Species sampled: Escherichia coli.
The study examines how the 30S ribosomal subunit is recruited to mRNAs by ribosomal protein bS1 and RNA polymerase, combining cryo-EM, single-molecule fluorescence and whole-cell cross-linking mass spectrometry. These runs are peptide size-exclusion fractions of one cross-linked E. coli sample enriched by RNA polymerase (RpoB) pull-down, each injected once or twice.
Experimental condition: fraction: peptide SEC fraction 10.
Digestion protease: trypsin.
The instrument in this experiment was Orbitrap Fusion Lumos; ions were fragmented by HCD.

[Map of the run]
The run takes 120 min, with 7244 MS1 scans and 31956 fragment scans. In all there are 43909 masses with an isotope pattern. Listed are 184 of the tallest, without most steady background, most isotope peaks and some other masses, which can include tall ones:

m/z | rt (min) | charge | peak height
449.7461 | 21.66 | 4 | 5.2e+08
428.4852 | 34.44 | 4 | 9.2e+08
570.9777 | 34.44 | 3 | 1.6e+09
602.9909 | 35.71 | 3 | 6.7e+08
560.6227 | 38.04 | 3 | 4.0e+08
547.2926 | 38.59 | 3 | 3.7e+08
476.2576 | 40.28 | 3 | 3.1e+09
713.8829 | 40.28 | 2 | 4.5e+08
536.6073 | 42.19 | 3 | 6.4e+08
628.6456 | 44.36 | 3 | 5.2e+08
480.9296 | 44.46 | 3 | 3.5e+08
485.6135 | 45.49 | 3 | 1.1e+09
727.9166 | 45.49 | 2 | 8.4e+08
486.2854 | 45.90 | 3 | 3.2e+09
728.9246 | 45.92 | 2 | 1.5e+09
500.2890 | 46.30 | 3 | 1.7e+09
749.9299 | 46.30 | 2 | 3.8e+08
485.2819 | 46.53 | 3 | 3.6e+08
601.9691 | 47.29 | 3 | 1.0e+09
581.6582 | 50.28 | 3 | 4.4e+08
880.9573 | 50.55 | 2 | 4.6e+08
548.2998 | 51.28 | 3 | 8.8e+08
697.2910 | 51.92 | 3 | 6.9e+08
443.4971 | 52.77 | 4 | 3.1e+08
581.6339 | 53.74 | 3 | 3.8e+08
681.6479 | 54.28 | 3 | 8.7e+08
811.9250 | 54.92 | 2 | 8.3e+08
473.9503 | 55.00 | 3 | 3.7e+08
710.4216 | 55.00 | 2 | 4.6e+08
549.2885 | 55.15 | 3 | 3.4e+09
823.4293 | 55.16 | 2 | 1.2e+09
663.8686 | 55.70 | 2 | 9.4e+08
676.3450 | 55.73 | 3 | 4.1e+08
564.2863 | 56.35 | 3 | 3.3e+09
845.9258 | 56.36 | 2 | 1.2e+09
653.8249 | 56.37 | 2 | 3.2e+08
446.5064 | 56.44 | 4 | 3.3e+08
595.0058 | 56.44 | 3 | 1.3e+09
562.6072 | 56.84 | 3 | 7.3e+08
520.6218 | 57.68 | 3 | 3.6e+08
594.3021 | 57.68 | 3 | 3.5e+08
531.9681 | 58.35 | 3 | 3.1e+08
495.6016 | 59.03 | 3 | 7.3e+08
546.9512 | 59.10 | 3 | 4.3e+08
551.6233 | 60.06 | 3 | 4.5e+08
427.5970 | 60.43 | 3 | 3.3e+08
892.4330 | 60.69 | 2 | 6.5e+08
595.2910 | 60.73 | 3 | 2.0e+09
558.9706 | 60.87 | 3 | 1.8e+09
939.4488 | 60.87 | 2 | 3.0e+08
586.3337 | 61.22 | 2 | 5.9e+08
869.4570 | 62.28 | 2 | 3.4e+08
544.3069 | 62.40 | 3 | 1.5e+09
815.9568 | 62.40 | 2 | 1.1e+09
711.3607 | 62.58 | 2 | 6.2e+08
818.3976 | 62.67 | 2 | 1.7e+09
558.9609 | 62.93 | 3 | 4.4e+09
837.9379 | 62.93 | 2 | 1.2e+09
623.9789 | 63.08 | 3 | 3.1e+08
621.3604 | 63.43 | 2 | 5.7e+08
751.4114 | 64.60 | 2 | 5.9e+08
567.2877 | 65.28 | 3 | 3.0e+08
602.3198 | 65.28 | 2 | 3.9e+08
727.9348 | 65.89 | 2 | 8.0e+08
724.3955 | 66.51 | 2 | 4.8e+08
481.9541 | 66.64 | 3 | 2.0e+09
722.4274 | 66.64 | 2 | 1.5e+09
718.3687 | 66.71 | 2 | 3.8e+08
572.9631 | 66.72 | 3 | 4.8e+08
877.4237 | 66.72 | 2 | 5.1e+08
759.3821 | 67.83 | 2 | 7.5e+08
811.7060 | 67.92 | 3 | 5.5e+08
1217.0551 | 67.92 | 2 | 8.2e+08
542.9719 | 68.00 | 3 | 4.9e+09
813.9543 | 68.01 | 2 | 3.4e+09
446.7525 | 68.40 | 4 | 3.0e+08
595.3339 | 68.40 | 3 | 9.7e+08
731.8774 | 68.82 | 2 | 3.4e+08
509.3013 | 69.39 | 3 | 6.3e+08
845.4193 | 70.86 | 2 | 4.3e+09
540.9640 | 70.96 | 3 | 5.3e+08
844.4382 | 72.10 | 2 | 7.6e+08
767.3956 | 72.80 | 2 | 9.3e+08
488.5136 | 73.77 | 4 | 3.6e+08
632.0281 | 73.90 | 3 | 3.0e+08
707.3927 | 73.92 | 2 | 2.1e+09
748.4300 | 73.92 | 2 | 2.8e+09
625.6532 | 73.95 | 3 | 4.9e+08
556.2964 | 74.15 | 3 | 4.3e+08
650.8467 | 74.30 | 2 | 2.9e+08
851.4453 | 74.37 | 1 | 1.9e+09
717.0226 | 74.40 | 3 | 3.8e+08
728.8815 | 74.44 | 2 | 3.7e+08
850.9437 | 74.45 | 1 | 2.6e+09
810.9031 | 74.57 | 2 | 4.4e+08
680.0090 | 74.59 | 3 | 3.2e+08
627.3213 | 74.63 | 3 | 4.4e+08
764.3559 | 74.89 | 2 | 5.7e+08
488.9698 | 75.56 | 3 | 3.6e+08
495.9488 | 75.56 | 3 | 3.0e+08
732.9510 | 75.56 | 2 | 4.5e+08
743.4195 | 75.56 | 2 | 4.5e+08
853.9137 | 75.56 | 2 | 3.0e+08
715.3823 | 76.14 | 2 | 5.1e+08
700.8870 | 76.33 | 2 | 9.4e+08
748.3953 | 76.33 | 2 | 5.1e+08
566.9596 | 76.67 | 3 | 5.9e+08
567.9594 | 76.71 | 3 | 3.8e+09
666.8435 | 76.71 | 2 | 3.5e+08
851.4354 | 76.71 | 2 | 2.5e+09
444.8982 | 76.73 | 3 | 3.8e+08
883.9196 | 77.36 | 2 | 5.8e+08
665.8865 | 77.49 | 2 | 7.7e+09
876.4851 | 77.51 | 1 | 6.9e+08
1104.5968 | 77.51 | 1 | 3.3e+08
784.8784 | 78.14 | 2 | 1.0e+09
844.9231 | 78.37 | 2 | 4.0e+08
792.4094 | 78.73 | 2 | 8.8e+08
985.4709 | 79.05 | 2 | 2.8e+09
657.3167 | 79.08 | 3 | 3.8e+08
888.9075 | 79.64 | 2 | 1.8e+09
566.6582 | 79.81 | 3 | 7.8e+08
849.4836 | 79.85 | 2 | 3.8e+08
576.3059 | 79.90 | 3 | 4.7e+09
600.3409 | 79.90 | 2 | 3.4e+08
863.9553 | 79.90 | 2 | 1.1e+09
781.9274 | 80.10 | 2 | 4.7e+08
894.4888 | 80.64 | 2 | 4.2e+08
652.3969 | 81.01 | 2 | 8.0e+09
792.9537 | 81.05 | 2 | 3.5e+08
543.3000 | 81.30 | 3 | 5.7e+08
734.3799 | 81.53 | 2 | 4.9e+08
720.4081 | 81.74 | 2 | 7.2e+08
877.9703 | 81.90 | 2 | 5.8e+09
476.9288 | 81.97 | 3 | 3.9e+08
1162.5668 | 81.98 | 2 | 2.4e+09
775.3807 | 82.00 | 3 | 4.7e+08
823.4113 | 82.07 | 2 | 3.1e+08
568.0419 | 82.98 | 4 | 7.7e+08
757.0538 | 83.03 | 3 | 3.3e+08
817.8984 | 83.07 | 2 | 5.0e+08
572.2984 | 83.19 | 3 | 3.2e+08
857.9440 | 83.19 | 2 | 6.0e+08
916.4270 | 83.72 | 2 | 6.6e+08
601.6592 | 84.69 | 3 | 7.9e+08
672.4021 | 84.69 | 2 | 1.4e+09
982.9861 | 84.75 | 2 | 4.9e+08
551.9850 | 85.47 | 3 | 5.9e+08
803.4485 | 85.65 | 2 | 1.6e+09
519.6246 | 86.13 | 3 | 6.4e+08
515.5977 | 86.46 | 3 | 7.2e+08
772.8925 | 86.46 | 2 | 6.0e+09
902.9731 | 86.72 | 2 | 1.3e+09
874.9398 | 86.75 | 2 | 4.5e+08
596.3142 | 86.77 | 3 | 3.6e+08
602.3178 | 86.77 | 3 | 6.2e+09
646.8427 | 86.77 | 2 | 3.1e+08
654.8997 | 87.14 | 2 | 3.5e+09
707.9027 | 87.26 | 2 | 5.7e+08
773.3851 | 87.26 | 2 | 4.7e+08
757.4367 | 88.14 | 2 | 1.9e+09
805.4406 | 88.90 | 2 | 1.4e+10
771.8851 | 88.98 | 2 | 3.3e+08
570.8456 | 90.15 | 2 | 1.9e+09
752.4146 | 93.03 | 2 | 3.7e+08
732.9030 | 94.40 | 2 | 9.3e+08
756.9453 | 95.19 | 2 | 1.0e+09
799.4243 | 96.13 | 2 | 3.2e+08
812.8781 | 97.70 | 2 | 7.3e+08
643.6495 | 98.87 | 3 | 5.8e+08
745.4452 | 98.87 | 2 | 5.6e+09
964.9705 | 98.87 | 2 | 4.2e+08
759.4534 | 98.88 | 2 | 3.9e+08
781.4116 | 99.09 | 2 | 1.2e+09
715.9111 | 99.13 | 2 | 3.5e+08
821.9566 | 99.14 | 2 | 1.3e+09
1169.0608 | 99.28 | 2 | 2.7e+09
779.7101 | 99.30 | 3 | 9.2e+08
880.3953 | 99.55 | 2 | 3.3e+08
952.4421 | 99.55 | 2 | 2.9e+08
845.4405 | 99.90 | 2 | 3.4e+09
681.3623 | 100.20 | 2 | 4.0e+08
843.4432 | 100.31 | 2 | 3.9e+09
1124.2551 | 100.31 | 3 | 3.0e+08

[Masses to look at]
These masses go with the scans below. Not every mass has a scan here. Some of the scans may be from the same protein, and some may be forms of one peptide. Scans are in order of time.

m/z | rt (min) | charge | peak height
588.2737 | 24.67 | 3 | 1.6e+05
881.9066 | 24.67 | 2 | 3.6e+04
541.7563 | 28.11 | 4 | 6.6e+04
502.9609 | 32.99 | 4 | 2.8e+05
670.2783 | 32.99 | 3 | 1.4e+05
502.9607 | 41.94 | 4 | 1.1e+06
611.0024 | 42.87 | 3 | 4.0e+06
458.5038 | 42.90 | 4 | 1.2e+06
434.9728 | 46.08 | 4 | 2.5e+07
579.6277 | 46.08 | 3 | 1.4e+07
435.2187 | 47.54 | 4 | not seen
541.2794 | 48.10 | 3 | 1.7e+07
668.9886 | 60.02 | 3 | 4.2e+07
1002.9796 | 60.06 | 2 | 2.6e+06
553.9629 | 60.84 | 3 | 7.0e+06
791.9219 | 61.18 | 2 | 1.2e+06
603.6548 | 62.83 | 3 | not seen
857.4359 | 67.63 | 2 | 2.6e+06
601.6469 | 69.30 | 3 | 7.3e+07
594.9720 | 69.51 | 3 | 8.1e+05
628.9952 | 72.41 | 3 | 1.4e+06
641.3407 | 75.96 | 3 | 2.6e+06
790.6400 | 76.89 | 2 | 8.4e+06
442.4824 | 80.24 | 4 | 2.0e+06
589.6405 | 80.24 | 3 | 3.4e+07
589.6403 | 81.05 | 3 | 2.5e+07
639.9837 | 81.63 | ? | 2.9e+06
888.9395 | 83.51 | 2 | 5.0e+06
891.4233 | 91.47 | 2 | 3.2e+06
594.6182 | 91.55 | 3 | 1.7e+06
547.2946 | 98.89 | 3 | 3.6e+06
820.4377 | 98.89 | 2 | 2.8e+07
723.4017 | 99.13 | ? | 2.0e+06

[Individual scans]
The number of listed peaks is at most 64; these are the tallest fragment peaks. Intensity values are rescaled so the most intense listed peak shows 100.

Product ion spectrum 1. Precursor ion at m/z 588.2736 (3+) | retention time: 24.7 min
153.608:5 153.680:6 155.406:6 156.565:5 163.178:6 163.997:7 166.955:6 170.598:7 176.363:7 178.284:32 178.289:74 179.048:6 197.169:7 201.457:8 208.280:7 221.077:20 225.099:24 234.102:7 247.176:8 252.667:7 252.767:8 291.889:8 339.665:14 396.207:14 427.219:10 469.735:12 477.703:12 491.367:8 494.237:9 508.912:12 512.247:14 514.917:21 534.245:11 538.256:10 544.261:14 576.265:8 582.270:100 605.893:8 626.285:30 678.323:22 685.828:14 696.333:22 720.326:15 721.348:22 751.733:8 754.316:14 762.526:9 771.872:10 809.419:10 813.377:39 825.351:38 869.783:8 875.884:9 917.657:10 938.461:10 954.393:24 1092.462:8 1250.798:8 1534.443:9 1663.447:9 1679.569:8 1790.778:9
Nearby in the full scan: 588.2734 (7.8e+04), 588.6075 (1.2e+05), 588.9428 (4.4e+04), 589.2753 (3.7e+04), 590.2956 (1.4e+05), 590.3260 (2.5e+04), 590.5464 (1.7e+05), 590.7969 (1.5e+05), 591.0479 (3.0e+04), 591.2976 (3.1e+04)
Top candidate: HSVSTPSLEASHHATSD
ID confidence: very strong, 99%
Fragment ions:
221.077 → y2
225.099 → b2
339.665 → b7-H2O²⁺
396.207 → b8-H2O²⁺
427.219 → int PSLE
469.735 → b9²⁺
477.703 → y9²⁺
494.237 → b5-H2O
512.247 → b5
534.245 → y10²⁺
582.270 → prec-H2O³⁺
626.285 → y12²⁺
678.323 → b7-H2O
685.828 → b13²⁺
696.333 → b7
720.326 → y14²⁺
721.348 → b14²⁺
754.316 → y7
771.872 → b15²⁺
809.419 → b8
813.377 → y16²⁺
825.351 → y8
938.461 → b9
954.393 → y9

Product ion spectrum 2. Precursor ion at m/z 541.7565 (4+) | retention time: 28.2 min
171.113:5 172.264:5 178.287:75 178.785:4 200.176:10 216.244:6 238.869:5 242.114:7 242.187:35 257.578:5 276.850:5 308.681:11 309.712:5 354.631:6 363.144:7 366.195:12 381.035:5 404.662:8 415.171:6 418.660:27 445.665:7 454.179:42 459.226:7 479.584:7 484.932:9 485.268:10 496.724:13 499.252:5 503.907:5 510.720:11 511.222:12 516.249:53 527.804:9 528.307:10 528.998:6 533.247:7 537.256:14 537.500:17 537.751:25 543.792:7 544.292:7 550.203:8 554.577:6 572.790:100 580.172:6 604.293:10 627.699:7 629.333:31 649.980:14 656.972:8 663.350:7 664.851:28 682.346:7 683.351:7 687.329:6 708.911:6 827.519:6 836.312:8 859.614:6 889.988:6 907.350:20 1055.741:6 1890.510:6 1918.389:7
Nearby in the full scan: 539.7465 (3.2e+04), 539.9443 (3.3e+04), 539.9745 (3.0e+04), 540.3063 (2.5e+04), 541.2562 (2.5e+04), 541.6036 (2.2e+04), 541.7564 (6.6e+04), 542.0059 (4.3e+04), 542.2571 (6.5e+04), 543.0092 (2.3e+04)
Top candidate: SEHHC[Carbamidomethyl]GQAIINADDEVGRR
ID confidence: very strong, 99%
Fragment ions:
308.681 → y5²⁺
354.631 → b6²⁺
366.195 → y6²⁺
418.660 → b7²⁺
445.665 → b8-NH3²⁺
454.179 → b8²⁺
459.226 → y8²⁺
510.720 → b9²⁺
511.222 → b9²⁺ 13C
516.249 → y9²⁺
537.256 → prec-H2O⁴⁺
537.500 → prec-NH3⁴⁺
537.751 → prec-NH3⁴⁺ 13C
572.790 → y10²⁺
604.293 → y16³⁺
629.333 → y11²⁺
649.980 → y17³⁺
664.851 → y12²⁺
836.312 → b7
907.350 → b8

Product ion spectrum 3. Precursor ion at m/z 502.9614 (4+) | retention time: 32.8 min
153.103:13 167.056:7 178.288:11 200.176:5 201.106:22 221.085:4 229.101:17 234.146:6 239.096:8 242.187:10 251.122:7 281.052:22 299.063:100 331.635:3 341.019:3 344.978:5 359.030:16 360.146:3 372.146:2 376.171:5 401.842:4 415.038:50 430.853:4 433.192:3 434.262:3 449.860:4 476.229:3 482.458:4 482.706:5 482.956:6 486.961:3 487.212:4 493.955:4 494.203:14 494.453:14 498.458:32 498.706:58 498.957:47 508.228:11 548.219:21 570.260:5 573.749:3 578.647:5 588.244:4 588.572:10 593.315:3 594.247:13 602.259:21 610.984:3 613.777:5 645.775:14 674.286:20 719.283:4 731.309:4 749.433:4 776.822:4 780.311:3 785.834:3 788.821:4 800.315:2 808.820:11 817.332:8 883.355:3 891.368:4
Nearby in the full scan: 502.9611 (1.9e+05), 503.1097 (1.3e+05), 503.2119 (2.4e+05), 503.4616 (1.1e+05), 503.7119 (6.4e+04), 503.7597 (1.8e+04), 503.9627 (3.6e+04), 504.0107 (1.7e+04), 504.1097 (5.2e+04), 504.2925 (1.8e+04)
Top candidate: PMFGDNGSGMHC[Carbamidomethyl]HM[Oxidation]SLSK
ID confidence: strong, 90%
Fragment ions:
201.106 → a2
229.101 → b2
234.146 → y2
376.171 → b3
401.842 → y10³⁺
430.853 → y11³⁺
433.192 → b4
434.262 → y4
449.860 → y12³⁺
476.229 → y8-CH4SO²⁺
486.961 → prec-CH4SO⁴⁺
487.212 → prec-CH4SO⁴⁺ 13C
498.458 → prec-H2O⁴⁺
498.706 → prec-NH3⁴⁺
498.957 → prec-NH3⁴⁺ 13C
508.228 → y8²⁺
548.219 → b5
570.260 → y10-CH4SO²⁺
573.749 → y9²⁺
594.247 → y16³⁺
602.259 → y10²⁺
613.777 → y11-CH4SO²⁺
645.775 → y11²⁺
674.286 → y12²⁺
719.283 → b7
731.309 → y13²⁺
780.311 → y14-NH3²⁺
788.821 → y14²⁺
808.820 → y15-NH3²⁺
817.332 → y15²⁺

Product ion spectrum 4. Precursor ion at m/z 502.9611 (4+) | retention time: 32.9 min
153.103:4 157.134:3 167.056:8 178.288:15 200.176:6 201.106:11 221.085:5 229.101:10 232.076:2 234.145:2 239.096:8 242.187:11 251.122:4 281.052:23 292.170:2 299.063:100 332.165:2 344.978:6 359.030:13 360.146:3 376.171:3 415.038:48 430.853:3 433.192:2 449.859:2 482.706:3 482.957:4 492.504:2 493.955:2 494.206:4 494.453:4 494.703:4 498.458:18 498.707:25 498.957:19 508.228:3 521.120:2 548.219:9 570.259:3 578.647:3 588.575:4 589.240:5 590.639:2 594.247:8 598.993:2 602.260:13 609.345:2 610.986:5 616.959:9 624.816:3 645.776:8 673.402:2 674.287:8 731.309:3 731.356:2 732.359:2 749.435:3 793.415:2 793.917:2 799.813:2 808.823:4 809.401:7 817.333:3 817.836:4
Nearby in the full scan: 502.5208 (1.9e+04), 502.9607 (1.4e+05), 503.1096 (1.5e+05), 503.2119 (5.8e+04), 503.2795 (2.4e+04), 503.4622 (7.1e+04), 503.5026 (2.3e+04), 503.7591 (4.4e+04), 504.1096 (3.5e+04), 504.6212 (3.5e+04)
The same precursor as scan 3 and at about the same time. Recurring here: that scan's y10²⁺, y11²⁺, y11³⁺, y12²⁺, y12³⁺, y13²⁺, y15²⁺ and y16³⁺.
Top candidate: PMFGDNGSGMHC[Carbamidomethyl]HM[Oxidation]SLSK
ID confidence: strong, 90%
Other candidates: PMFGDNGSGM[Oxidation]HC[Carbamidomethyl]HMSLSK [very weak, 5%]
The fragments leave the site open.
Fragment ions (top candidate):
201.106 → a2
229.101 → b2
234.145 → y2
376.171 → b3
430.853 → y11³⁺
433.192 → b4
449.859 → y12³⁺
498.458 → prec-H2O⁴⁺
498.707 → prec-NH3⁴⁺
498.957 → prec-NH3⁴⁺ 13C
508.228 → y8²⁺
548.219 → b5
570.259 → y10-CH4SO²⁺
594.247 → y16³⁺
602.260 → y10²⁺
645.776 → y11²⁺
674.287 → y12²⁺
731.309 → y13²⁺
808.823 → y15-NH3²⁺
817.333 → y15²⁺
817.836 → y15²⁺ 13C

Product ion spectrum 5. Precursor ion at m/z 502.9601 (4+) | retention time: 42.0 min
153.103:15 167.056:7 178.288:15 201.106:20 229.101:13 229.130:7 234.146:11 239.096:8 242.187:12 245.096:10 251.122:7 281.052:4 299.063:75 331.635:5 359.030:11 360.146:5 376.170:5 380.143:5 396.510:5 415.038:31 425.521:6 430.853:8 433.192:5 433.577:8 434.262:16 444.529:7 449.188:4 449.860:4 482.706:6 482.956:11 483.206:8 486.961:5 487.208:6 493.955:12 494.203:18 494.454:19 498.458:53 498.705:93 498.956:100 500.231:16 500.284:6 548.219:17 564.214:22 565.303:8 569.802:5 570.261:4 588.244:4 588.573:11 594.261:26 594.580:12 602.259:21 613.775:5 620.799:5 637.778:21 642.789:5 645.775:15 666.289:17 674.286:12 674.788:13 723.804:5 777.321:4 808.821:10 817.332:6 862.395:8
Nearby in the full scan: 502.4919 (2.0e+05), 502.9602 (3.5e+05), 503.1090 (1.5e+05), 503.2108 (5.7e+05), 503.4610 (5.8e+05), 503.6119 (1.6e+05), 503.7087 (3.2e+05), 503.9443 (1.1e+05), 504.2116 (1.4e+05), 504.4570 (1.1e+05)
The same precursor as scan 4, but 9 min later. A modification may sit on another residue here, which would move the fragments between the two sites. Shared peaks include scan 4's b5, y2, y10²⁺, y11²⁺, y11³⁺, y12²⁺, y12³⁺ and y15²⁺.
Top candidate: PMFGDNGSGM[Oxidation]HC[Carbamidomethyl]HMSLSK
ID confidence: very strong, 99%
Fragment ions:
201.106 → a2
229.101 → b2
234.146 → y2
376.170 → b3
430.853 → y11³⁺
433.192 → b4
434.262 → y4
449.860 → y12³⁺
486.961 → prec-CH4SO⁴⁺
487.208 → prec-CH4SO⁴⁺ 13C
498.458 → prec-H2O⁴⁺
498.705 → prec-NH3⁴⁺
498.956 → prec-NH3⁴⁺ 13C
500.231 → y8²⁺
548.219 → b5
565.303 → y5
570.261 → y10-CH4SO²⁺
602.259 → y10²⁺
613.775 → y11-CH4SO²⁺
645.775 → y11²⁺
674.286 → y12²⁺
674.788 → y12²⁺ 13C
808.821 → y15-NH3²⁺
817.332 → y15²⁺
862.395 → y7

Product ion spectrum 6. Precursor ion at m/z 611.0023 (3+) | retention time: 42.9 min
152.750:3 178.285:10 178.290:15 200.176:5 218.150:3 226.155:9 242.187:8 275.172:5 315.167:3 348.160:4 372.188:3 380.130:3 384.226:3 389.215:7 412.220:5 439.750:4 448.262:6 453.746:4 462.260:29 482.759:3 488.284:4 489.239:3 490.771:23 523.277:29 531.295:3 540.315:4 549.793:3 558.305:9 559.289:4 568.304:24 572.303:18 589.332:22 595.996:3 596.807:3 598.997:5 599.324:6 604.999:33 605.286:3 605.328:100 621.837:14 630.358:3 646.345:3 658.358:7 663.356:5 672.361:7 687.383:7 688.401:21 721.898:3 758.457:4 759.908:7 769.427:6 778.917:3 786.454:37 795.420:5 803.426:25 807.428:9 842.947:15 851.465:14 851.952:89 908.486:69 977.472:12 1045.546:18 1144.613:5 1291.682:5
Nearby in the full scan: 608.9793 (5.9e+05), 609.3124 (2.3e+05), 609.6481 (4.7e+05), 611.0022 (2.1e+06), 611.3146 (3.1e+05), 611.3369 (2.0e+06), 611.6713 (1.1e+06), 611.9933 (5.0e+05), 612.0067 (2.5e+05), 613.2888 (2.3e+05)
Top candidate: KPSNLFVHGYVTVNGAK
ID confidence: very strong, 99%
Fragment ions:
218.150 → y2
226.155 → b2
275.172 → y3
315.167 → int SNL
372.188 → y4-NH3
389.215 → y4
412.220 → int PSNL
453.746 → b8-NH3²⁺
462.260 → b8²⁺
488.284 → y5
490.771 → b9²⁺
523.277 → y10²⁺
540.315 → b5
559.289 → int PSNLF
568.304 → y16³⁺
572.303 → b10²⁺
589.332 → y6
604.999 → prec-H2O³⁺
605.328 → prec-NH3³⁺
621.837 → b11²⁺
646.345 → y12²⁺
658.358 → int PSNLFV
663.356 → b12-H2O²⁺
672.361 → b12²⁺
687.383 → b6
688.401 → y7
721.898 → b13²⁺
758.457 → a7
759.908 → y14²⁺
769.427 → b7-NH3
778.917 → b14²⁺
786.454 → b7
803.426 → y15²⁺
807.428 → b15²⁺
842.947 → b16²⁺
851.465 → y8
851.952 → y16²⁺
908.486 → y9
1045.546 → y10
1144.613 → y11
1291.682 → y12

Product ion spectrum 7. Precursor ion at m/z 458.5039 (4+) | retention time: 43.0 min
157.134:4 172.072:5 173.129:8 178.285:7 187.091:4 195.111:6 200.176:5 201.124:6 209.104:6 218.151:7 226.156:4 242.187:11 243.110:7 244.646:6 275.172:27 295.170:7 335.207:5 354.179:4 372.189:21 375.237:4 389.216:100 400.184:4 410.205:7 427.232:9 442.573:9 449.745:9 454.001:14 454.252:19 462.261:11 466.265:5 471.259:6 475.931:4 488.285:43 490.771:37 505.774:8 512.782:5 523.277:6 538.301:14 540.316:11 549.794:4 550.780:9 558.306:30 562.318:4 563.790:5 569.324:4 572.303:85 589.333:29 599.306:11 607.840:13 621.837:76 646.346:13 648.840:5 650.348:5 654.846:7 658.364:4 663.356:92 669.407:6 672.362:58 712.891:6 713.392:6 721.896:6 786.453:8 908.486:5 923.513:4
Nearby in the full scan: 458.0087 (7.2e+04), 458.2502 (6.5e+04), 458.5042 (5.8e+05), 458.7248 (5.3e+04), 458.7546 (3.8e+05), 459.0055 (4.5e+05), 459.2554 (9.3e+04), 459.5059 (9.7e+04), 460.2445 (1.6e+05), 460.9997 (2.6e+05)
Same neutral mass as scan 6, in a different charge state and at about the same time. Shared peaks include scan 6's y2, y3, y4, y5, y6, y9, y10²⁺ and y12²⁺.
Top candidate: KPSNLFVHGYVTVNGAK
ID confidence: very strong, 99%
Fragment ions:
172.072 → int NG
195.111 → y4²⁺
201.124 → y2-NH3
218.151 → y2
226.156 → b2
243.110 → int NGA
244.646 → y5²⁺
275.172 → y3
295.170 → y6²⁺
372.189 → y4-NH3
389.216 → y4
410.205 → b4-NH3
427.232 → b4
454.001 → prec-H2O⁴⁺
454.252 → prec-NH3⁴⁺
462.261 → b8²⁺
471.259 → y5-NH3
488.285 → y5
490.771 → b9²⁺
523.277 → y10²⁺
540.316 → b5
563.790 → b10-NH3²⁺
572.303 → b10²⁺
589.333 → y6
621.837 → b11²⁺
646.346 → y12²⁺
663.356 → b12-H2O²⁺
672.362 → b12²⁺
712.891 → b13-H2O²⁺
713.392 → b13-H2O²⁺ 13C
721.896 → b13²⁺
786.453 → b7
908.486 → y9
923.513 → b8

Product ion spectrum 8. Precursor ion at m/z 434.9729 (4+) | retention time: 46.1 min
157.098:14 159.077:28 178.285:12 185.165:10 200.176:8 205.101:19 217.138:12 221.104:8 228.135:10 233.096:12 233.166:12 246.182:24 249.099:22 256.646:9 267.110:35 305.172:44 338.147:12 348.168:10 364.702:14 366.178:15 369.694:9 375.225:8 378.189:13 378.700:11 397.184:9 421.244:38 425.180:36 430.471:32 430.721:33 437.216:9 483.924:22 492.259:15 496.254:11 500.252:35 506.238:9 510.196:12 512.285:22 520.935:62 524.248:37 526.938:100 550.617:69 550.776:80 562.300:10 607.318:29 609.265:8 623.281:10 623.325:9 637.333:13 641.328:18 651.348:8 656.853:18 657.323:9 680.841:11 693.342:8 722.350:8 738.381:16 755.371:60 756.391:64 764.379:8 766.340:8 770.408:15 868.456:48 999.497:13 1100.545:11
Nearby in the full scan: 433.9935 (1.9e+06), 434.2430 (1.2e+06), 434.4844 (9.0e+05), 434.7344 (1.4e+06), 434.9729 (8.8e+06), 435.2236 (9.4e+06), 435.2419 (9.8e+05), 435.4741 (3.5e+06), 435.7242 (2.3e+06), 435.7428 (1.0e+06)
Top candidate: SAEHVLTMLNEHEVK
ID confidence: very strong, 99%
Fragment ions:
159.077 → b2
205.101 → int TM-CO
228.135 → int LN
233.096 → int TM
246.182 → y2
249.099 → int EH-H2O
256.646 → y4²⁺
267.110 → int EH
338.147 → int AEH
348.168 → int EHV-H2O
366.178 → int EHV
369.694 → b7²⁺
375.225 → y3
378.189 → y6²⁺
397.184 → a4
425.180 → b4
430.471 → prec-H2O⁴⁺
430.721 → prec-NH3⁴⁺
437.216 → int AEHV
483.924 → y12³⁺
496.254 → a5
500.252 → y8²⁺
506.238 → b5-H2O
510.196 → int NEHE
512.285 → y4
524.248 → b5
526.938 → y13³⁺
550.617 → y14³⁺
550.776 → y9²⁺
607.318 → y10²⁺
637.333 → b6
641.328 → y5
656.853 → y11²⁺
738.381 → b7
755.371 → y6
868.456 → y7
999.497 → y8
1100.545 → y9

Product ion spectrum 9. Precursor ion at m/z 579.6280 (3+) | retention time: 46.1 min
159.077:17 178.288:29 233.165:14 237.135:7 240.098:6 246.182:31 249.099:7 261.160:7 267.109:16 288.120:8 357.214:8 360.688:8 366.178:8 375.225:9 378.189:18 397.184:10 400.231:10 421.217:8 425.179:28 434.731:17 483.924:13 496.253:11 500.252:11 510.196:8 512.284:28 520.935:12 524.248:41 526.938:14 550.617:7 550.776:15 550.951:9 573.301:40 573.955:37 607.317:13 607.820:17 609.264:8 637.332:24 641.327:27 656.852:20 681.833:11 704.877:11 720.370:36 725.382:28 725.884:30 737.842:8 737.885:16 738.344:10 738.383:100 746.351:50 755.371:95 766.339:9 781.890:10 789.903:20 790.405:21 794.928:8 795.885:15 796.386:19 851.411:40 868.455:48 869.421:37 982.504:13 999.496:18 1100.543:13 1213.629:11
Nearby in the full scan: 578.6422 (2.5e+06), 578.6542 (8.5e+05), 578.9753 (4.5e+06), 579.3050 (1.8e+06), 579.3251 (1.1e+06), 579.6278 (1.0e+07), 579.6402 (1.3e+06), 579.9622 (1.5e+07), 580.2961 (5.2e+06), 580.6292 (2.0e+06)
The same neutral mass as scan 8, in a different charge state and at about the same time. Recurring here: scan 8's y8²⁺, y9, y9²⁺, y10²⁺, y11²⁺, y12³⁺, y13³⁺ and y14³⁺.
Top candidate: SAEHVLTMLNEHEVK
ID confidence: very strong, 99%
Fragment ions:
159.077 → b2
237.135 → int HV
246.182 → y2
249.099 → int EH-H2O
267.109 → int EH
288.120 → b3
357.214 → y3-H2O
360.688 → b7-H2O²⁺
366.178 → int EHV
375.225 → y3
378.189 → y6²⁺
397.184 → a4
425.179 → b4
434.731 → y7²⁺
483.924 → y12³⁺
496.253 → a5
500.252 → y8²⁺
510.196 → int NEHE
512.284 → y4
524.248 → b5
526.938 → y13³⁺
550.617 → y14³⁺
550.776 → y9²⁺
550.951 → y14³⁺ 13C
573.955 → prec-NH3³⁺
607.317 → y10²⁺
607.820 → y10²⁺ 13C
637.332 → b6
641.327 → y5
656.852 → y11²⁺
681.833 → b12²⁺
720.370 → b7-H2O
725.382 → y12²⁺
725.884 → y12²⁺ 13C
737.842 → b13-NH3²⁺
738.344 → y6-NH3
738.383 → b7
746.351 → b13²⁺
755.371 → y6
789.903 → y13²⁺
790.405 → y13²⁺ 13C
795.885 → b14²⁺
796.386 → b14²⁺ 13C
851.411 → b8-H2O
868.455 → y7
869.421 → b8
982.504 → b9
999.496 → y8
1100.543 → y9
1213.629 → y10

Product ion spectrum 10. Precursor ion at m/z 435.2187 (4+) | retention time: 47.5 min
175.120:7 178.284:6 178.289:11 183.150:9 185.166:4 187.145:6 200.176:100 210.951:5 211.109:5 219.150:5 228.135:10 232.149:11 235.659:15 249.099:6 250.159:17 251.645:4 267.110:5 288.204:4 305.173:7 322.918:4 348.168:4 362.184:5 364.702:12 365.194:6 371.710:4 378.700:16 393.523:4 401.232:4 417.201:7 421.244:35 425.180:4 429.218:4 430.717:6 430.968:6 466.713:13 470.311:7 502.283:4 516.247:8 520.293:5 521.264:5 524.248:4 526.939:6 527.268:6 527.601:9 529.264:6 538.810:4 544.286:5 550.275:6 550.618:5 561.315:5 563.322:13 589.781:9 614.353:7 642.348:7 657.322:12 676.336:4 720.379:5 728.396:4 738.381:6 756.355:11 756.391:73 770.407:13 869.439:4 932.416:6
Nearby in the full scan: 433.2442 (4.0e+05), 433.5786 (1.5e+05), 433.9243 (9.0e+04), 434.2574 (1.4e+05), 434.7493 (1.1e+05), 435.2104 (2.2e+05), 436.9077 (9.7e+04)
Top candidate: SAEHVLTMLN[Deamidated]EHEVK
ID confidence: weak, 45%
Fragment ions:
425.180 → b4
430.717 → prec-H2O⁴⁺
430.968 → prec-H2O⁴⁺ 13C
524.248 → b5
527.268 → y13³⁺
527.601 → y13³⁺ 13C
738.381 → b7
756.355 → y6
869.439 → y7

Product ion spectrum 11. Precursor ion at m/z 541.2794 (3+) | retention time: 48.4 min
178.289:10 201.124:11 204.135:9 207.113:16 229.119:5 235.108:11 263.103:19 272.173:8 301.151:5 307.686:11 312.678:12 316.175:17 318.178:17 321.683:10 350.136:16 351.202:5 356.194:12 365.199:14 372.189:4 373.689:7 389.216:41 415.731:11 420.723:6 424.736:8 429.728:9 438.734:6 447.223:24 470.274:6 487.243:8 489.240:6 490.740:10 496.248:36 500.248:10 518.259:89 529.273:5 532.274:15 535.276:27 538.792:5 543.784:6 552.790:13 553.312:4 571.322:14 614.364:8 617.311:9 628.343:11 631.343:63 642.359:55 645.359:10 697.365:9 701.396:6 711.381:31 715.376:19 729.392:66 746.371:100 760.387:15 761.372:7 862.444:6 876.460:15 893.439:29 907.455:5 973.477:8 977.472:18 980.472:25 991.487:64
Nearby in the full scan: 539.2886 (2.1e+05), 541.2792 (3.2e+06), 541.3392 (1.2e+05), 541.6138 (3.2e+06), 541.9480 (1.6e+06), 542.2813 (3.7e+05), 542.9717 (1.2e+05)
Top candidate: no peptide assigned

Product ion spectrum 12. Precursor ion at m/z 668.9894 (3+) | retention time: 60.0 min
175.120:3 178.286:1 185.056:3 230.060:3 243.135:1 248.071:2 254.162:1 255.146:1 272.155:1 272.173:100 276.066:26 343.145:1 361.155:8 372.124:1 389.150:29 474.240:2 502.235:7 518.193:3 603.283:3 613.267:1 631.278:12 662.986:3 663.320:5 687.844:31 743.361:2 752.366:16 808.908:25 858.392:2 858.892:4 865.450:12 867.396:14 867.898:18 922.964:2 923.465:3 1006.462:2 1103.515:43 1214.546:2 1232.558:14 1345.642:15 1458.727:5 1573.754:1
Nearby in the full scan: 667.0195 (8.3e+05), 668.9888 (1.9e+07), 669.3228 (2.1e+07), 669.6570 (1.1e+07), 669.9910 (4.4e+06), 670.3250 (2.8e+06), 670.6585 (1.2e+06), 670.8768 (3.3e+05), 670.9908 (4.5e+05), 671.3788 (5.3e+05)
Top candidate: C[Carbamidomethyl]DILEPGTLQGYDRDPR
ID confidence: very strong, 99%
Fragment ions:
175.120 → y1
243.135 → int LE
248.071 → a2
254.162 → y2-H2O
255.146 → y2-NH3
272.155 → y4²⁺
272.173 → y2
276.066 → b2
361.155 → a3
389.150 → b3
474.240 → a4
502.235 → b4
603.283 → a5
613.267 → b5-H2O
631.278 → b5
662.986 → prec-H2O³⁺
663.320 → prec-NH3³⁺
687.844 → y12²⁺
743.361 → y13-H2O²⁺
752.366 → y13²⁺
808.908 → y14²⁺
858.392 → b15-H2O²⁺
858.892 → b15-H2O²⁺ 13C
865.450 → y15²⁺
867.396 → b15²⁺
867.898 → b15²⁺ 13C
922.964 → y16²⁺
923.465 → y16²⁺ 13C

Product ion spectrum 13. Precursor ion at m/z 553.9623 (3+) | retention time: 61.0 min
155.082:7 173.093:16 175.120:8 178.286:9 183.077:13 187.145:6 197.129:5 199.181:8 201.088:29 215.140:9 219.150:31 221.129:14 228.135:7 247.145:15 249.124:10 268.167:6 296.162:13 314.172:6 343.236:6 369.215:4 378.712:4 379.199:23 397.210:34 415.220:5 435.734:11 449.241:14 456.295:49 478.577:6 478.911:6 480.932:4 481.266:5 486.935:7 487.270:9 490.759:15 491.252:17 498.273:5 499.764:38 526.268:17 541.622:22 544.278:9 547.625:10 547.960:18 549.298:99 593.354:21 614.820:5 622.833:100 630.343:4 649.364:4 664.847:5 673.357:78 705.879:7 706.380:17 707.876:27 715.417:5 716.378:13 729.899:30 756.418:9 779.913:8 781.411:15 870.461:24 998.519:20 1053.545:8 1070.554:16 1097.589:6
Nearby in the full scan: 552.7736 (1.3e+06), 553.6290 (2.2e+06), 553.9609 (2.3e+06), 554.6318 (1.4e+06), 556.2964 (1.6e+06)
Top candidate: no peptide assigned

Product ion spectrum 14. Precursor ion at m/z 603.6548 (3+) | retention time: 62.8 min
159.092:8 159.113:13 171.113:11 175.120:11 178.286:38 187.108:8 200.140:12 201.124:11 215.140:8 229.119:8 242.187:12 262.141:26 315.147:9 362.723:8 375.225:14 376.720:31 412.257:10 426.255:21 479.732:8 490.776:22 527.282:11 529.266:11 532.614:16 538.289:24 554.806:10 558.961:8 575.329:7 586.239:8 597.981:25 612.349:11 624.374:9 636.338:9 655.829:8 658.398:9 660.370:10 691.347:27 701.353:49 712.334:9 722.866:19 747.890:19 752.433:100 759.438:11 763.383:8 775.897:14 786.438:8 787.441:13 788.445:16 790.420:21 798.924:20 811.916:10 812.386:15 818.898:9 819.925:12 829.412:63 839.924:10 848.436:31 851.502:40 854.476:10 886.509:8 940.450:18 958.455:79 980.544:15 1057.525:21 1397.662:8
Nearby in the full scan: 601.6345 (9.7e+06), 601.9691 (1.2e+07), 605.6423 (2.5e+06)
Top candidate: LGIKPDQVEQYYIDK
ID confidence: very strong, 99%
Fragment ions:
171.113 → b2
201.124 → int VE-CO
229.119 → int VE
242.187 → int IK
262.141 → y2
375.225 → y3
376.720 → b7²⁺
426.255 → b8²⁺
479.732 → y7²⁺
490.776 → b9²⁺
529.266 → y8²⁺
538.289 → y4
554.806 → b10²⁺
597.981 → prec-NH3³⁺
624.374 → b6
636.338 → b11²⁺
701.353 → y5
752.433 → b7
763.383 → y12²⁺
812.386 → y6-NH3
819.925 → y13²⁺
829.412 → y6
839.924 → y14-NH3²⁺
848.436 → y14²⁺
851.502 → b8
940.450 → y7-H2O
958.455 → y7
980.544 → b9
1057.525 → y8
1397.662 → y11

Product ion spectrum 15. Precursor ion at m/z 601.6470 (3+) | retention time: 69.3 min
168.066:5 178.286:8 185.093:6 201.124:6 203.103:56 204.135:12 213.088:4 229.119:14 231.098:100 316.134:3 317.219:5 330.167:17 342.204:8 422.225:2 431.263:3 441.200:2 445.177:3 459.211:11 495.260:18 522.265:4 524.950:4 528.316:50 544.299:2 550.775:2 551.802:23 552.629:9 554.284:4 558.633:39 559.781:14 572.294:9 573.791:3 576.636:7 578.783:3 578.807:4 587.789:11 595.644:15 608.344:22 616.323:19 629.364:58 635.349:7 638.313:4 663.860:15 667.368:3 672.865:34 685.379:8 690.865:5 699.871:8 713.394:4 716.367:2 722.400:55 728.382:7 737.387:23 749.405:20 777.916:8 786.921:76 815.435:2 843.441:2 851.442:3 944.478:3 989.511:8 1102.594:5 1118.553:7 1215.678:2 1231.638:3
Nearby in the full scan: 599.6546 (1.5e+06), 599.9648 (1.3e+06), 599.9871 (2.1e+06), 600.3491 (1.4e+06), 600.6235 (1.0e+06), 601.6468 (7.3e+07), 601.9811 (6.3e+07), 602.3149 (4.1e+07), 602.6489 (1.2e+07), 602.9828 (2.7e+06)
Top candidate: no reliable match

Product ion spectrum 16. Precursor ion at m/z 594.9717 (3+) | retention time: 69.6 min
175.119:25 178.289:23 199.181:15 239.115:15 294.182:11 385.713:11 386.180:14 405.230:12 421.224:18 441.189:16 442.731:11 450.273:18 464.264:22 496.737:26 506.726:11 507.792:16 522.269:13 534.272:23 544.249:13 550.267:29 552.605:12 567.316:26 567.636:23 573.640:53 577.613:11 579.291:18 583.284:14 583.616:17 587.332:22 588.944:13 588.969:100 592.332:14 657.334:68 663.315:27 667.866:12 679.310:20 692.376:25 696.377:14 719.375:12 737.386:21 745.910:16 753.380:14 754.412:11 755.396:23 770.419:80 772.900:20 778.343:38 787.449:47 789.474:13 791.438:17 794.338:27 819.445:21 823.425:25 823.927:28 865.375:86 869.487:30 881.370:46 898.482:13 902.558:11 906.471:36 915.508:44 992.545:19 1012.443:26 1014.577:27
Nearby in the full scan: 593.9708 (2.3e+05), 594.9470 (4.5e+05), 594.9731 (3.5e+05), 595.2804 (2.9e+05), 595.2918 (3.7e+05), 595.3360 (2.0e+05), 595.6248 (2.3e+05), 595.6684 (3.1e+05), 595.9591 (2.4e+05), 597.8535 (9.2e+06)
Top candidate: HTIQM[Oxidation]LHDVLDAFAR
ID confidence: very strong, 99%
Fragment ions:
175.119 → y1
239.115 → b2
464.264 → y4
496.737 → b8²⁺
522.269 → y9²⁺
573.640 → prec-CH4SO³⁺
579.291 → y5
588.969 → prec-H2O³⁺
692.376 → y6
772.900 → y13²⁺
791.438 → y7
823.425 → y14²⁺
823.927 → y14²⁺ 13C
906.471 → y8

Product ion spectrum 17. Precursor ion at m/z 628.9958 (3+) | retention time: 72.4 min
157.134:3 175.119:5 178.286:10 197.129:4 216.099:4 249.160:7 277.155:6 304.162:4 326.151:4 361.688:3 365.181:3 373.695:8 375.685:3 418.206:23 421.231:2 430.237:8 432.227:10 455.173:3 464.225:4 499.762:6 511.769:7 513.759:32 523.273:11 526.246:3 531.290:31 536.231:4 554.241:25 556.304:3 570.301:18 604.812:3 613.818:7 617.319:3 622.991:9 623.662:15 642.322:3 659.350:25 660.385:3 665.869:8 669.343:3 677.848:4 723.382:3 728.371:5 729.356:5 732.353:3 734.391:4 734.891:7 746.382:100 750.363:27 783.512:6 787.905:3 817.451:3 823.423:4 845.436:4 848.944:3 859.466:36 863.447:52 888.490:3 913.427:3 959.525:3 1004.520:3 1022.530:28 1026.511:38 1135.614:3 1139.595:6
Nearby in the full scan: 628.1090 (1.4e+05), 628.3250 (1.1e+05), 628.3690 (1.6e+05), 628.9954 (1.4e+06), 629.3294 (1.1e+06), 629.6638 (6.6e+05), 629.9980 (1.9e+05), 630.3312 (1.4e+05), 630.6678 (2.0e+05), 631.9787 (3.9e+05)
Top candidate: EMHGVPVIYLSQLNER
ID confidence: very strong, 99%
Fragment ions:
175.119 → y1
197.129 → int VP
216.099 → int SQ
249.160 → int IY-CO
277.155 → int IY
304.162 → y2
326.151 → b6²⁺
365.181 → y6-NH3²⁺
373.695 → y6²⁺
375.685 → b7²⁺
418.206 → y3
421.231 → y7-H2O²⁺
430.237 → y7²⁺
432.227 → b8²⁺
455.173 → b4
511.769 → y8²⁺
513.759 → b9²⁺
526.246 → a5
531.290 → y4
536.231 → b5-H2O
554.241 → b5
570.301 → b10²⁺
604.812 → b11-H2O²⁺
613.818 → b11²⁺
622.991 → prec-H2O³⁺
642.322 → y5-NH3
659.350 → y5
677.848 → b12²⁺
728.371 → y6-H2O
729.356 → y6-NH3
732.353 → b7-H2O
734.391 → b13²⁺
746.382 → y6
750.363 → b7
845.436 → b8-H2O
859.466 → y7
863.447 → b8
1004.520 → y8-H2O
1022.530 → y8
1026.511 → b9
1135.614 → y9
1139.595 → b10

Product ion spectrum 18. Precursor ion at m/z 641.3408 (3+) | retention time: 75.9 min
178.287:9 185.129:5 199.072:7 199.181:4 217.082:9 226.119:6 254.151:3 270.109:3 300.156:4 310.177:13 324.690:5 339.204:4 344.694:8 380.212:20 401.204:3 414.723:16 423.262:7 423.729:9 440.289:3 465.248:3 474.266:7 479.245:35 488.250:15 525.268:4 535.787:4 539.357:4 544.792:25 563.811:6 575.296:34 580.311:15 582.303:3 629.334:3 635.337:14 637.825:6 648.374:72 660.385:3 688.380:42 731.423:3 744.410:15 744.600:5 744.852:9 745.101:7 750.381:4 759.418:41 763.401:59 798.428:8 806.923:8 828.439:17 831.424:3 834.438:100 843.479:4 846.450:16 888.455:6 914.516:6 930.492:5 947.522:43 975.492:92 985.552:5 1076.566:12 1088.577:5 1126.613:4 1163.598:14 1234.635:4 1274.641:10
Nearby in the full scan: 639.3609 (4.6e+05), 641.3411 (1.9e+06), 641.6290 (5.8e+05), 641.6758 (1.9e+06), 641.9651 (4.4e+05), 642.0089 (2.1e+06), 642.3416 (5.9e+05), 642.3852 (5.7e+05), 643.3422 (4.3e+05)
Top candidate: RFDGVLASELADPQLYK
ID confidence: very strong, 99%
Fragment ions:
185.129 → int LA
199.072 → int SE-H2O
217.082 → int SE
226.119 → int PQ
300.156 → int LAD
310.177 → y2
324.690 → y5²⁺
339.204 → int PQL
344.694 → b6²⁺
380.212 → b7²⁺
401.204 → int LASE
414.723 → b8-H2O²⁺
423.262 → y3
423.729 → b8²⁺
474.266 → y8²⁺
479.245 → b9-H2O²⁺
488.250 → b9²⁺
535.787 → b10-H2O²⁺
544.792 → b10²⁺
575.296 → b5
580.311 → b11²⁺
582.303 → y10²⁺
635.337 → prec-H2O³⁺
637.825 → b12²⁺
648.374 → y5
660.385 → a6
688.380 → b6
731.423 → a7
750.381 → b14²⁺
759.418 → b7
763.401 → y6
806.923 → b15²⁺
828.439 → b8-H2O
834.438 → y7
846.450 → b8
888.455 → b16²⁺
930.492 → y8-NH3
947.522 → y8
975.492 → b9
1076.566 → y9
1088.577 → b10
1163.598 → y10
1234.635 → y11
1274.641 → b12

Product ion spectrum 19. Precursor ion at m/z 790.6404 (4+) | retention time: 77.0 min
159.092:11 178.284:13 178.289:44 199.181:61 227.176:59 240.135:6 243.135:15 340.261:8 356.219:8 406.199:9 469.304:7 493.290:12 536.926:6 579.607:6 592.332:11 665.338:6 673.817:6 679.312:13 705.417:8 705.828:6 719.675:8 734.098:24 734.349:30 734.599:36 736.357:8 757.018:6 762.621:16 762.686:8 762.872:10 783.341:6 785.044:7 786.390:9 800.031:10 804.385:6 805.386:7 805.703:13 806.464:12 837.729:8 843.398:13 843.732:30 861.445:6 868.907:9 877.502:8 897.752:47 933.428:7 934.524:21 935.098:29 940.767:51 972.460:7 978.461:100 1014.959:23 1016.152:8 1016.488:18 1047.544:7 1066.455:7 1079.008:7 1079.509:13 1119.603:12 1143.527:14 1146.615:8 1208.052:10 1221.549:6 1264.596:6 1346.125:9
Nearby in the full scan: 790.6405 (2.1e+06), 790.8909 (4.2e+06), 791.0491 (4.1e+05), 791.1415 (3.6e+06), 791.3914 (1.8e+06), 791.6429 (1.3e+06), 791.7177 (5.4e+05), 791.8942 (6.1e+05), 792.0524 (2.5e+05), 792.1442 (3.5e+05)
Top candidate: unassigned

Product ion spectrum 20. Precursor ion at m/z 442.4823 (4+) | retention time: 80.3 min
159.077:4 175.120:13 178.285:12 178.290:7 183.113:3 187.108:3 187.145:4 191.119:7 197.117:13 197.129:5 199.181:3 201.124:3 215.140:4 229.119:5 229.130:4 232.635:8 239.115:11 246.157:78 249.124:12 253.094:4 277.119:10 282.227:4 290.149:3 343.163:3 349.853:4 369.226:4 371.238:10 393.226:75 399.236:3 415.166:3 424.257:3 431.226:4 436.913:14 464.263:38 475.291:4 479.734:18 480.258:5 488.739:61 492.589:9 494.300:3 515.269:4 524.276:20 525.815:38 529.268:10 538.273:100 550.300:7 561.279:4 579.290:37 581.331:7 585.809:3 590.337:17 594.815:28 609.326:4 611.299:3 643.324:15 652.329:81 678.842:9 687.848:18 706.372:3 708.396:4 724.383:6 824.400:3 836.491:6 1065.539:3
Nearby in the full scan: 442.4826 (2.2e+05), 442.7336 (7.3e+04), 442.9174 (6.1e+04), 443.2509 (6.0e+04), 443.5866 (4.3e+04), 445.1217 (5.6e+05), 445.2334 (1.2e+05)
Compared with scan 16, this peptide measures about 15.99 Da lighter. Shared peaks include that scan's b2, y1, y4 and y5. Shifted by that mass, divided by the ion's charge: that scan's b8²⁺ to 488.739.
Top candidate: HTIQMLHDVLDAFAR
ID confidence: very strong, 99%
Fragment ions:
175.120 → y1
187.145 → int TI-CO
197.117 → y3²⁺
197.129 → int TI-H2O
201.124 → int LD-CO
215.140 → int TI
229.119 → int LD
229.130 → y2-NH3
232.635 → y4²⁺
239.115 → b2
246.157 → y2
253.094 → int HD
290.149 → y5²⁺
393.226 → y3
431.226 → b7²⁺
464.263 → y4
479.734 → b8-H2O²⁺
480.258 → b4
488.739 → b8²⁺
529.268 → b9-H2O²⁺
538.273 → b9²⁺
561.279 → y5-H2O
579.290 → y5
585.809 → b10-H2O²⁺
594.815 → b10²⁺
611.299 → b5
643.324 → b11-H2O²⁺
652.329 → b11²⁺
678.842 → b12-H2O²⁺
687.848 → b12²⁺
706.372 → b6-H2O
724.383 → b6

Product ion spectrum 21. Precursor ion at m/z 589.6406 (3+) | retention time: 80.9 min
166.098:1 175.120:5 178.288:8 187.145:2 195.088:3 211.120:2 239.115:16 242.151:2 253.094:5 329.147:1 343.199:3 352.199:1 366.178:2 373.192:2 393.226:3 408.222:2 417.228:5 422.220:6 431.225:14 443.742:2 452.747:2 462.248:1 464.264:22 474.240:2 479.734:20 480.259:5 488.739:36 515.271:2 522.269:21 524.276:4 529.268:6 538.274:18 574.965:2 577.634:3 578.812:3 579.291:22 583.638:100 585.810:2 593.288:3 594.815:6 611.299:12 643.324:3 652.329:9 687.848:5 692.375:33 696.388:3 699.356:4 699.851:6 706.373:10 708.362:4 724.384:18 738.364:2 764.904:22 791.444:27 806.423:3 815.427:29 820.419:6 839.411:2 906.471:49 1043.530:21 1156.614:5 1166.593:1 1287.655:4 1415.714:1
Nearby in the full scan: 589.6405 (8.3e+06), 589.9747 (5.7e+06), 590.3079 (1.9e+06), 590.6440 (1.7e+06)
Same neutral mass as scan 20, at another charge. Shared peaks include that scan's b9²⁺, b10²⁺, b11²⁺, b12²⁺, y1, y3, y4 and y5.
Top candidate: HTIQMLHDVLDAFAR
ID confidence: very strong, 99%
Fragment ions:
175.120 → y1
211.120 → a2
239.115 → b2
242.151 → int IQ
253.094 → int HD
343.199 → int TIQ
352.199 → b3
366.178 → int LHD
373.192 → int IQM
393.226 → y3
422.220 → b7-H2O²⁺
431.225 → b7²⁺
462.248 → b4-H2O
464.264 → y4
474.240 → int TIQM
479.734 → b8-H2O²⁺
480.259 → b4
488.739 → b8²⁺
522.269 → y9²⁺
529.268 → b9-H2O²⁺
538.274 → b9²⁺
578.812 → y10²⁺
579.291 → y5
583.638 → prec-H2O³⁺
585.810 → b10-H2O²⁺
593.288 → b5-H2O
594.815 → b10²⁺
611.299 → b5
643.324 → b11-H2O²⁺
652.329 → b11²⁺
687.848 → b12²⁺
692.375 → y6
696.388 → a6
699.356 → y12-H2O²⁺
699.851 → y12-NH3²⁺
706.373 → b6-H2O
708.362 → y12²⁺
724.384 → b6
764.904 → y13²⁺
791.444 → y7
806.423 → y14-H2O²⁺
815.427 → y14²⁺
906.471 → y8
1043.530 → y9
1156.614 → y10
1287.655 → y11
1415.714 → y12

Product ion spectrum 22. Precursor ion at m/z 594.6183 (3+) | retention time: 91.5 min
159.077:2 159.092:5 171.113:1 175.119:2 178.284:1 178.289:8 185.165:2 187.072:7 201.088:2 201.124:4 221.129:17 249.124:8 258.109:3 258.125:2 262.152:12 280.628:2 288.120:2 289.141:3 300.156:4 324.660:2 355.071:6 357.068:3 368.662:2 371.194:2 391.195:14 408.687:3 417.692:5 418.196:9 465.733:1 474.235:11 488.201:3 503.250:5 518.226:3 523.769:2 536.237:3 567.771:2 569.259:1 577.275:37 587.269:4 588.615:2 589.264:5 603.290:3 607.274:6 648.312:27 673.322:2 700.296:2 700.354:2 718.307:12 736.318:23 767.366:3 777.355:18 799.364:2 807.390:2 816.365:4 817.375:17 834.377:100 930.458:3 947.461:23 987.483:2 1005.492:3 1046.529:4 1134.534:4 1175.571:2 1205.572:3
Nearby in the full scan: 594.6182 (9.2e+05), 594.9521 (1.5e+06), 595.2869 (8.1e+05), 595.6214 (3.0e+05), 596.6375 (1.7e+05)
Top candidate: TFTDAAEVIGEAWESR
ID confidence: very strong, 99%
Fragment ions:
159.077 → int DA-CO
159.092 → W immonium
171.113 → int IG
175.119 → y1
187.072 → int DA
201.088 → int AE
221.129 → a2
249.124 → b2
258.109 → int DAA
258.125 → int AW
262.152 → y2
280.628 → y4-NH3²⁺
288.120 → int TDA
289.141 → y4²⁺
300.156 → int AEV
324.660 → y5²⁺
371.194 → int AAEV
391.195 → y3
408.687 → y7-H2O²⁺
417.692 → y7²⁺
474.235 → y8²⁺
518.226 → b5-H2O
523.769 → y9²⁺
536.237 → b5
577.275 → y4
588.615 → prec-H2O³⁺
589.264 → b6-H2O
607.274 → b6
648.312 → y5
718.307 → b7-H2O
736.318 → b7
767.366 → y14²⁺
777.355 → y6
816.365 → y7-H2O
817.375 → b8-H2O
834.377 → y7
930.458 → b9-H2O
947.461 → y8
987.483 → b10-H2O
1005.492 → b10
1046.529 → y9
1134.534 → b11
1175.571 → y10
1205.572 → b12

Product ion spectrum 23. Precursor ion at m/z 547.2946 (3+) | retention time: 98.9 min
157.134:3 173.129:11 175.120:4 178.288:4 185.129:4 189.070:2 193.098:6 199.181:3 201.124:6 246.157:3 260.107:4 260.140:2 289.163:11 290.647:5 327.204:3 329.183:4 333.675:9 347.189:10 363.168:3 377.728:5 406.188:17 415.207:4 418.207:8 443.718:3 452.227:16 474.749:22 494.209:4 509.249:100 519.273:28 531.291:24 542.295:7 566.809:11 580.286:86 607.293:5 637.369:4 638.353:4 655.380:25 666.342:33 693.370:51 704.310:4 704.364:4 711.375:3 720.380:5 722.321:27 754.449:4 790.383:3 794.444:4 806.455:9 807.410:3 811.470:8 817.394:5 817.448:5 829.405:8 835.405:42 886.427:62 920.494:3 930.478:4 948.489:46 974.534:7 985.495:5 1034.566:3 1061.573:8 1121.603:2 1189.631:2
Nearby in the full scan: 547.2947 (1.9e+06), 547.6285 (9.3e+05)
Top candidate: SLQVNLVGYFLC[Carbamidomethyl]AR
ID confidence: very strong, 99%
Fragment ions:
173.129 → a2
175.120 → y1
201.124 → b2
246.157 → y2
260.140 → y4²⁺
327.204 → int VNL
329.183 → b3
333.675 → y5²⁺
406.188 → y3
415.207 → y6²⁺
443.718 → y7²⁺
519.273 → y4
542.295 → b5
637.369 → b6-H2O
638.353 → b6-NH3
655.380 → b6
666.342 → y5
720.380 → y12²⁺
754.449 → b7
794.444 → b8-NH3
811.470 → b8
829.405 → y6
886.427 → y7
974.534 → b9
985.495 → y8
1121.603 → b10
Likely also present: MGAYAIDLLLAGYGGR (3+), giving b2 189.070, b3 260.107, y3 289.163, y4 452.227, b5 494.209, y5 509.249, y6 580.286, b6 607.293, y7 693.370, b7 722.321, y8 806.455, b8 835.405, b9 948.489, y10 1034.566, b10 1061.573, b12 1189.631

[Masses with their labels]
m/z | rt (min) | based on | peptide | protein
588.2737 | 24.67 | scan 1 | HSVSTPSLEASHHATSD | galR
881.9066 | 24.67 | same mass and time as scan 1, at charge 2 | HSVSTPSLEASHHATSD | galR
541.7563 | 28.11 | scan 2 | SEHHC[Carbamidomethyl]GQAIINADDEVGRR | murE
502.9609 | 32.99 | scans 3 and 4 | PMFGDNGSGMHC[Carbamidomethyl]HM[Oxidation]SLSK | glnA
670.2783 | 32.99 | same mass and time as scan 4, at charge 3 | PMFGDNGSGMHC[Carbamidomethyl]HM[Oxidation]SLSK (site uncertain) | glnA
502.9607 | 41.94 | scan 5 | PMFGDNGSGM[Oxidation]HC[Carbamidomethyl]HMSLSK | glnA
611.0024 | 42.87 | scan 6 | KPSNLFVHGYVTVNGAK | metG
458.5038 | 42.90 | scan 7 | KPSNLFVHGYVTVNGAK | metG
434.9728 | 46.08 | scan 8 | SAEHVLTMLNEHEVK | glnA
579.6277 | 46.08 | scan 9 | SAEHVLTMLNEHEVK | glnA
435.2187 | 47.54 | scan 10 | SAEHVLTMLN[Deamidated]EHEVK (only a guess) | glnA, if the peptide is right
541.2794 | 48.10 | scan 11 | not assigned | -
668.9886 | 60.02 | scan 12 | C[Carbamidomethyl]DILEPGTLQGYDRDPR | glnA
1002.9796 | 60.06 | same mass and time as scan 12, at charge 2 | C[Carbamidomethyl]DILEPGTLQGYDRDPR | glnA
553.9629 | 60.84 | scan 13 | not assigned | -
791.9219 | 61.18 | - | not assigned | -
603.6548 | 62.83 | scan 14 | LGIKPDQVEQYYIDK | srlD
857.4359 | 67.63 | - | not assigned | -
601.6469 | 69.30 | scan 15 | not assigned | -
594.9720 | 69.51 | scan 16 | HTIQM[Oxidation]LHDVLDAFAR | phoU
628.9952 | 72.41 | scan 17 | EMHGVPVIYLSQLNER | murE
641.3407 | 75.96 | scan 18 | RFDGVLASELADPQLYK | metG
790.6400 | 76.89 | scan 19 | not assigned | -
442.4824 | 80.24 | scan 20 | HTIQMLHDVLDAFAR | phoU
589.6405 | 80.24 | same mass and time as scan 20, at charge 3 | HTIQMLHDVLDAFAR | phoU
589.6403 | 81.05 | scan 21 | HTIQMLHDVLDAFAR | phoU
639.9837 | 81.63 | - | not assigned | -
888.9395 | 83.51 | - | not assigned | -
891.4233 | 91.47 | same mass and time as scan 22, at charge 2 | TFTDAAEVIGEAWESR | metG
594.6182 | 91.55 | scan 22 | TFTDAAEVIGEAWESR | metG
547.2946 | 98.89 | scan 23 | SLQVNLVGYFLC[Carbamidomethyl]AR | srlD
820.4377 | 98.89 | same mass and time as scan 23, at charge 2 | SLQVNLVGYFLC[Carbamidomethyl]AR | srlD
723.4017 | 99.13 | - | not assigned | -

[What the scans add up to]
- Scans 2 and 17: 2 peptides of UDP-N-acetylmuramoyl-L-alanyl-D-glutamate--2,6-diaminopimelate ligase (murE, Q8X9Z2). These scans cover residues 78-93 and 230-248 of its 495 residues.
- Scans 3, 4, 5, 8, 9 and 12: 3 peptides of Glutamine synthetase (glnA, P0A9C7). These scans cover residues 2-16, 90-106 and 260-277 of its 469 residues. Scan 10 may belong here too.
- Scans 6, 7, 18 and 22: 3 peptides of Methionine--tRNA ligase (metG, P00959). These scans cover residues 317-333 and 404-436 of its 677 residues.
- Scans 14 and 23: 2 peptides of Sorbitol-6-phosphate 2-dehydrogenase (srlD, P05707). These scans cover residues 108-121 and 204-218 of its 259 residues.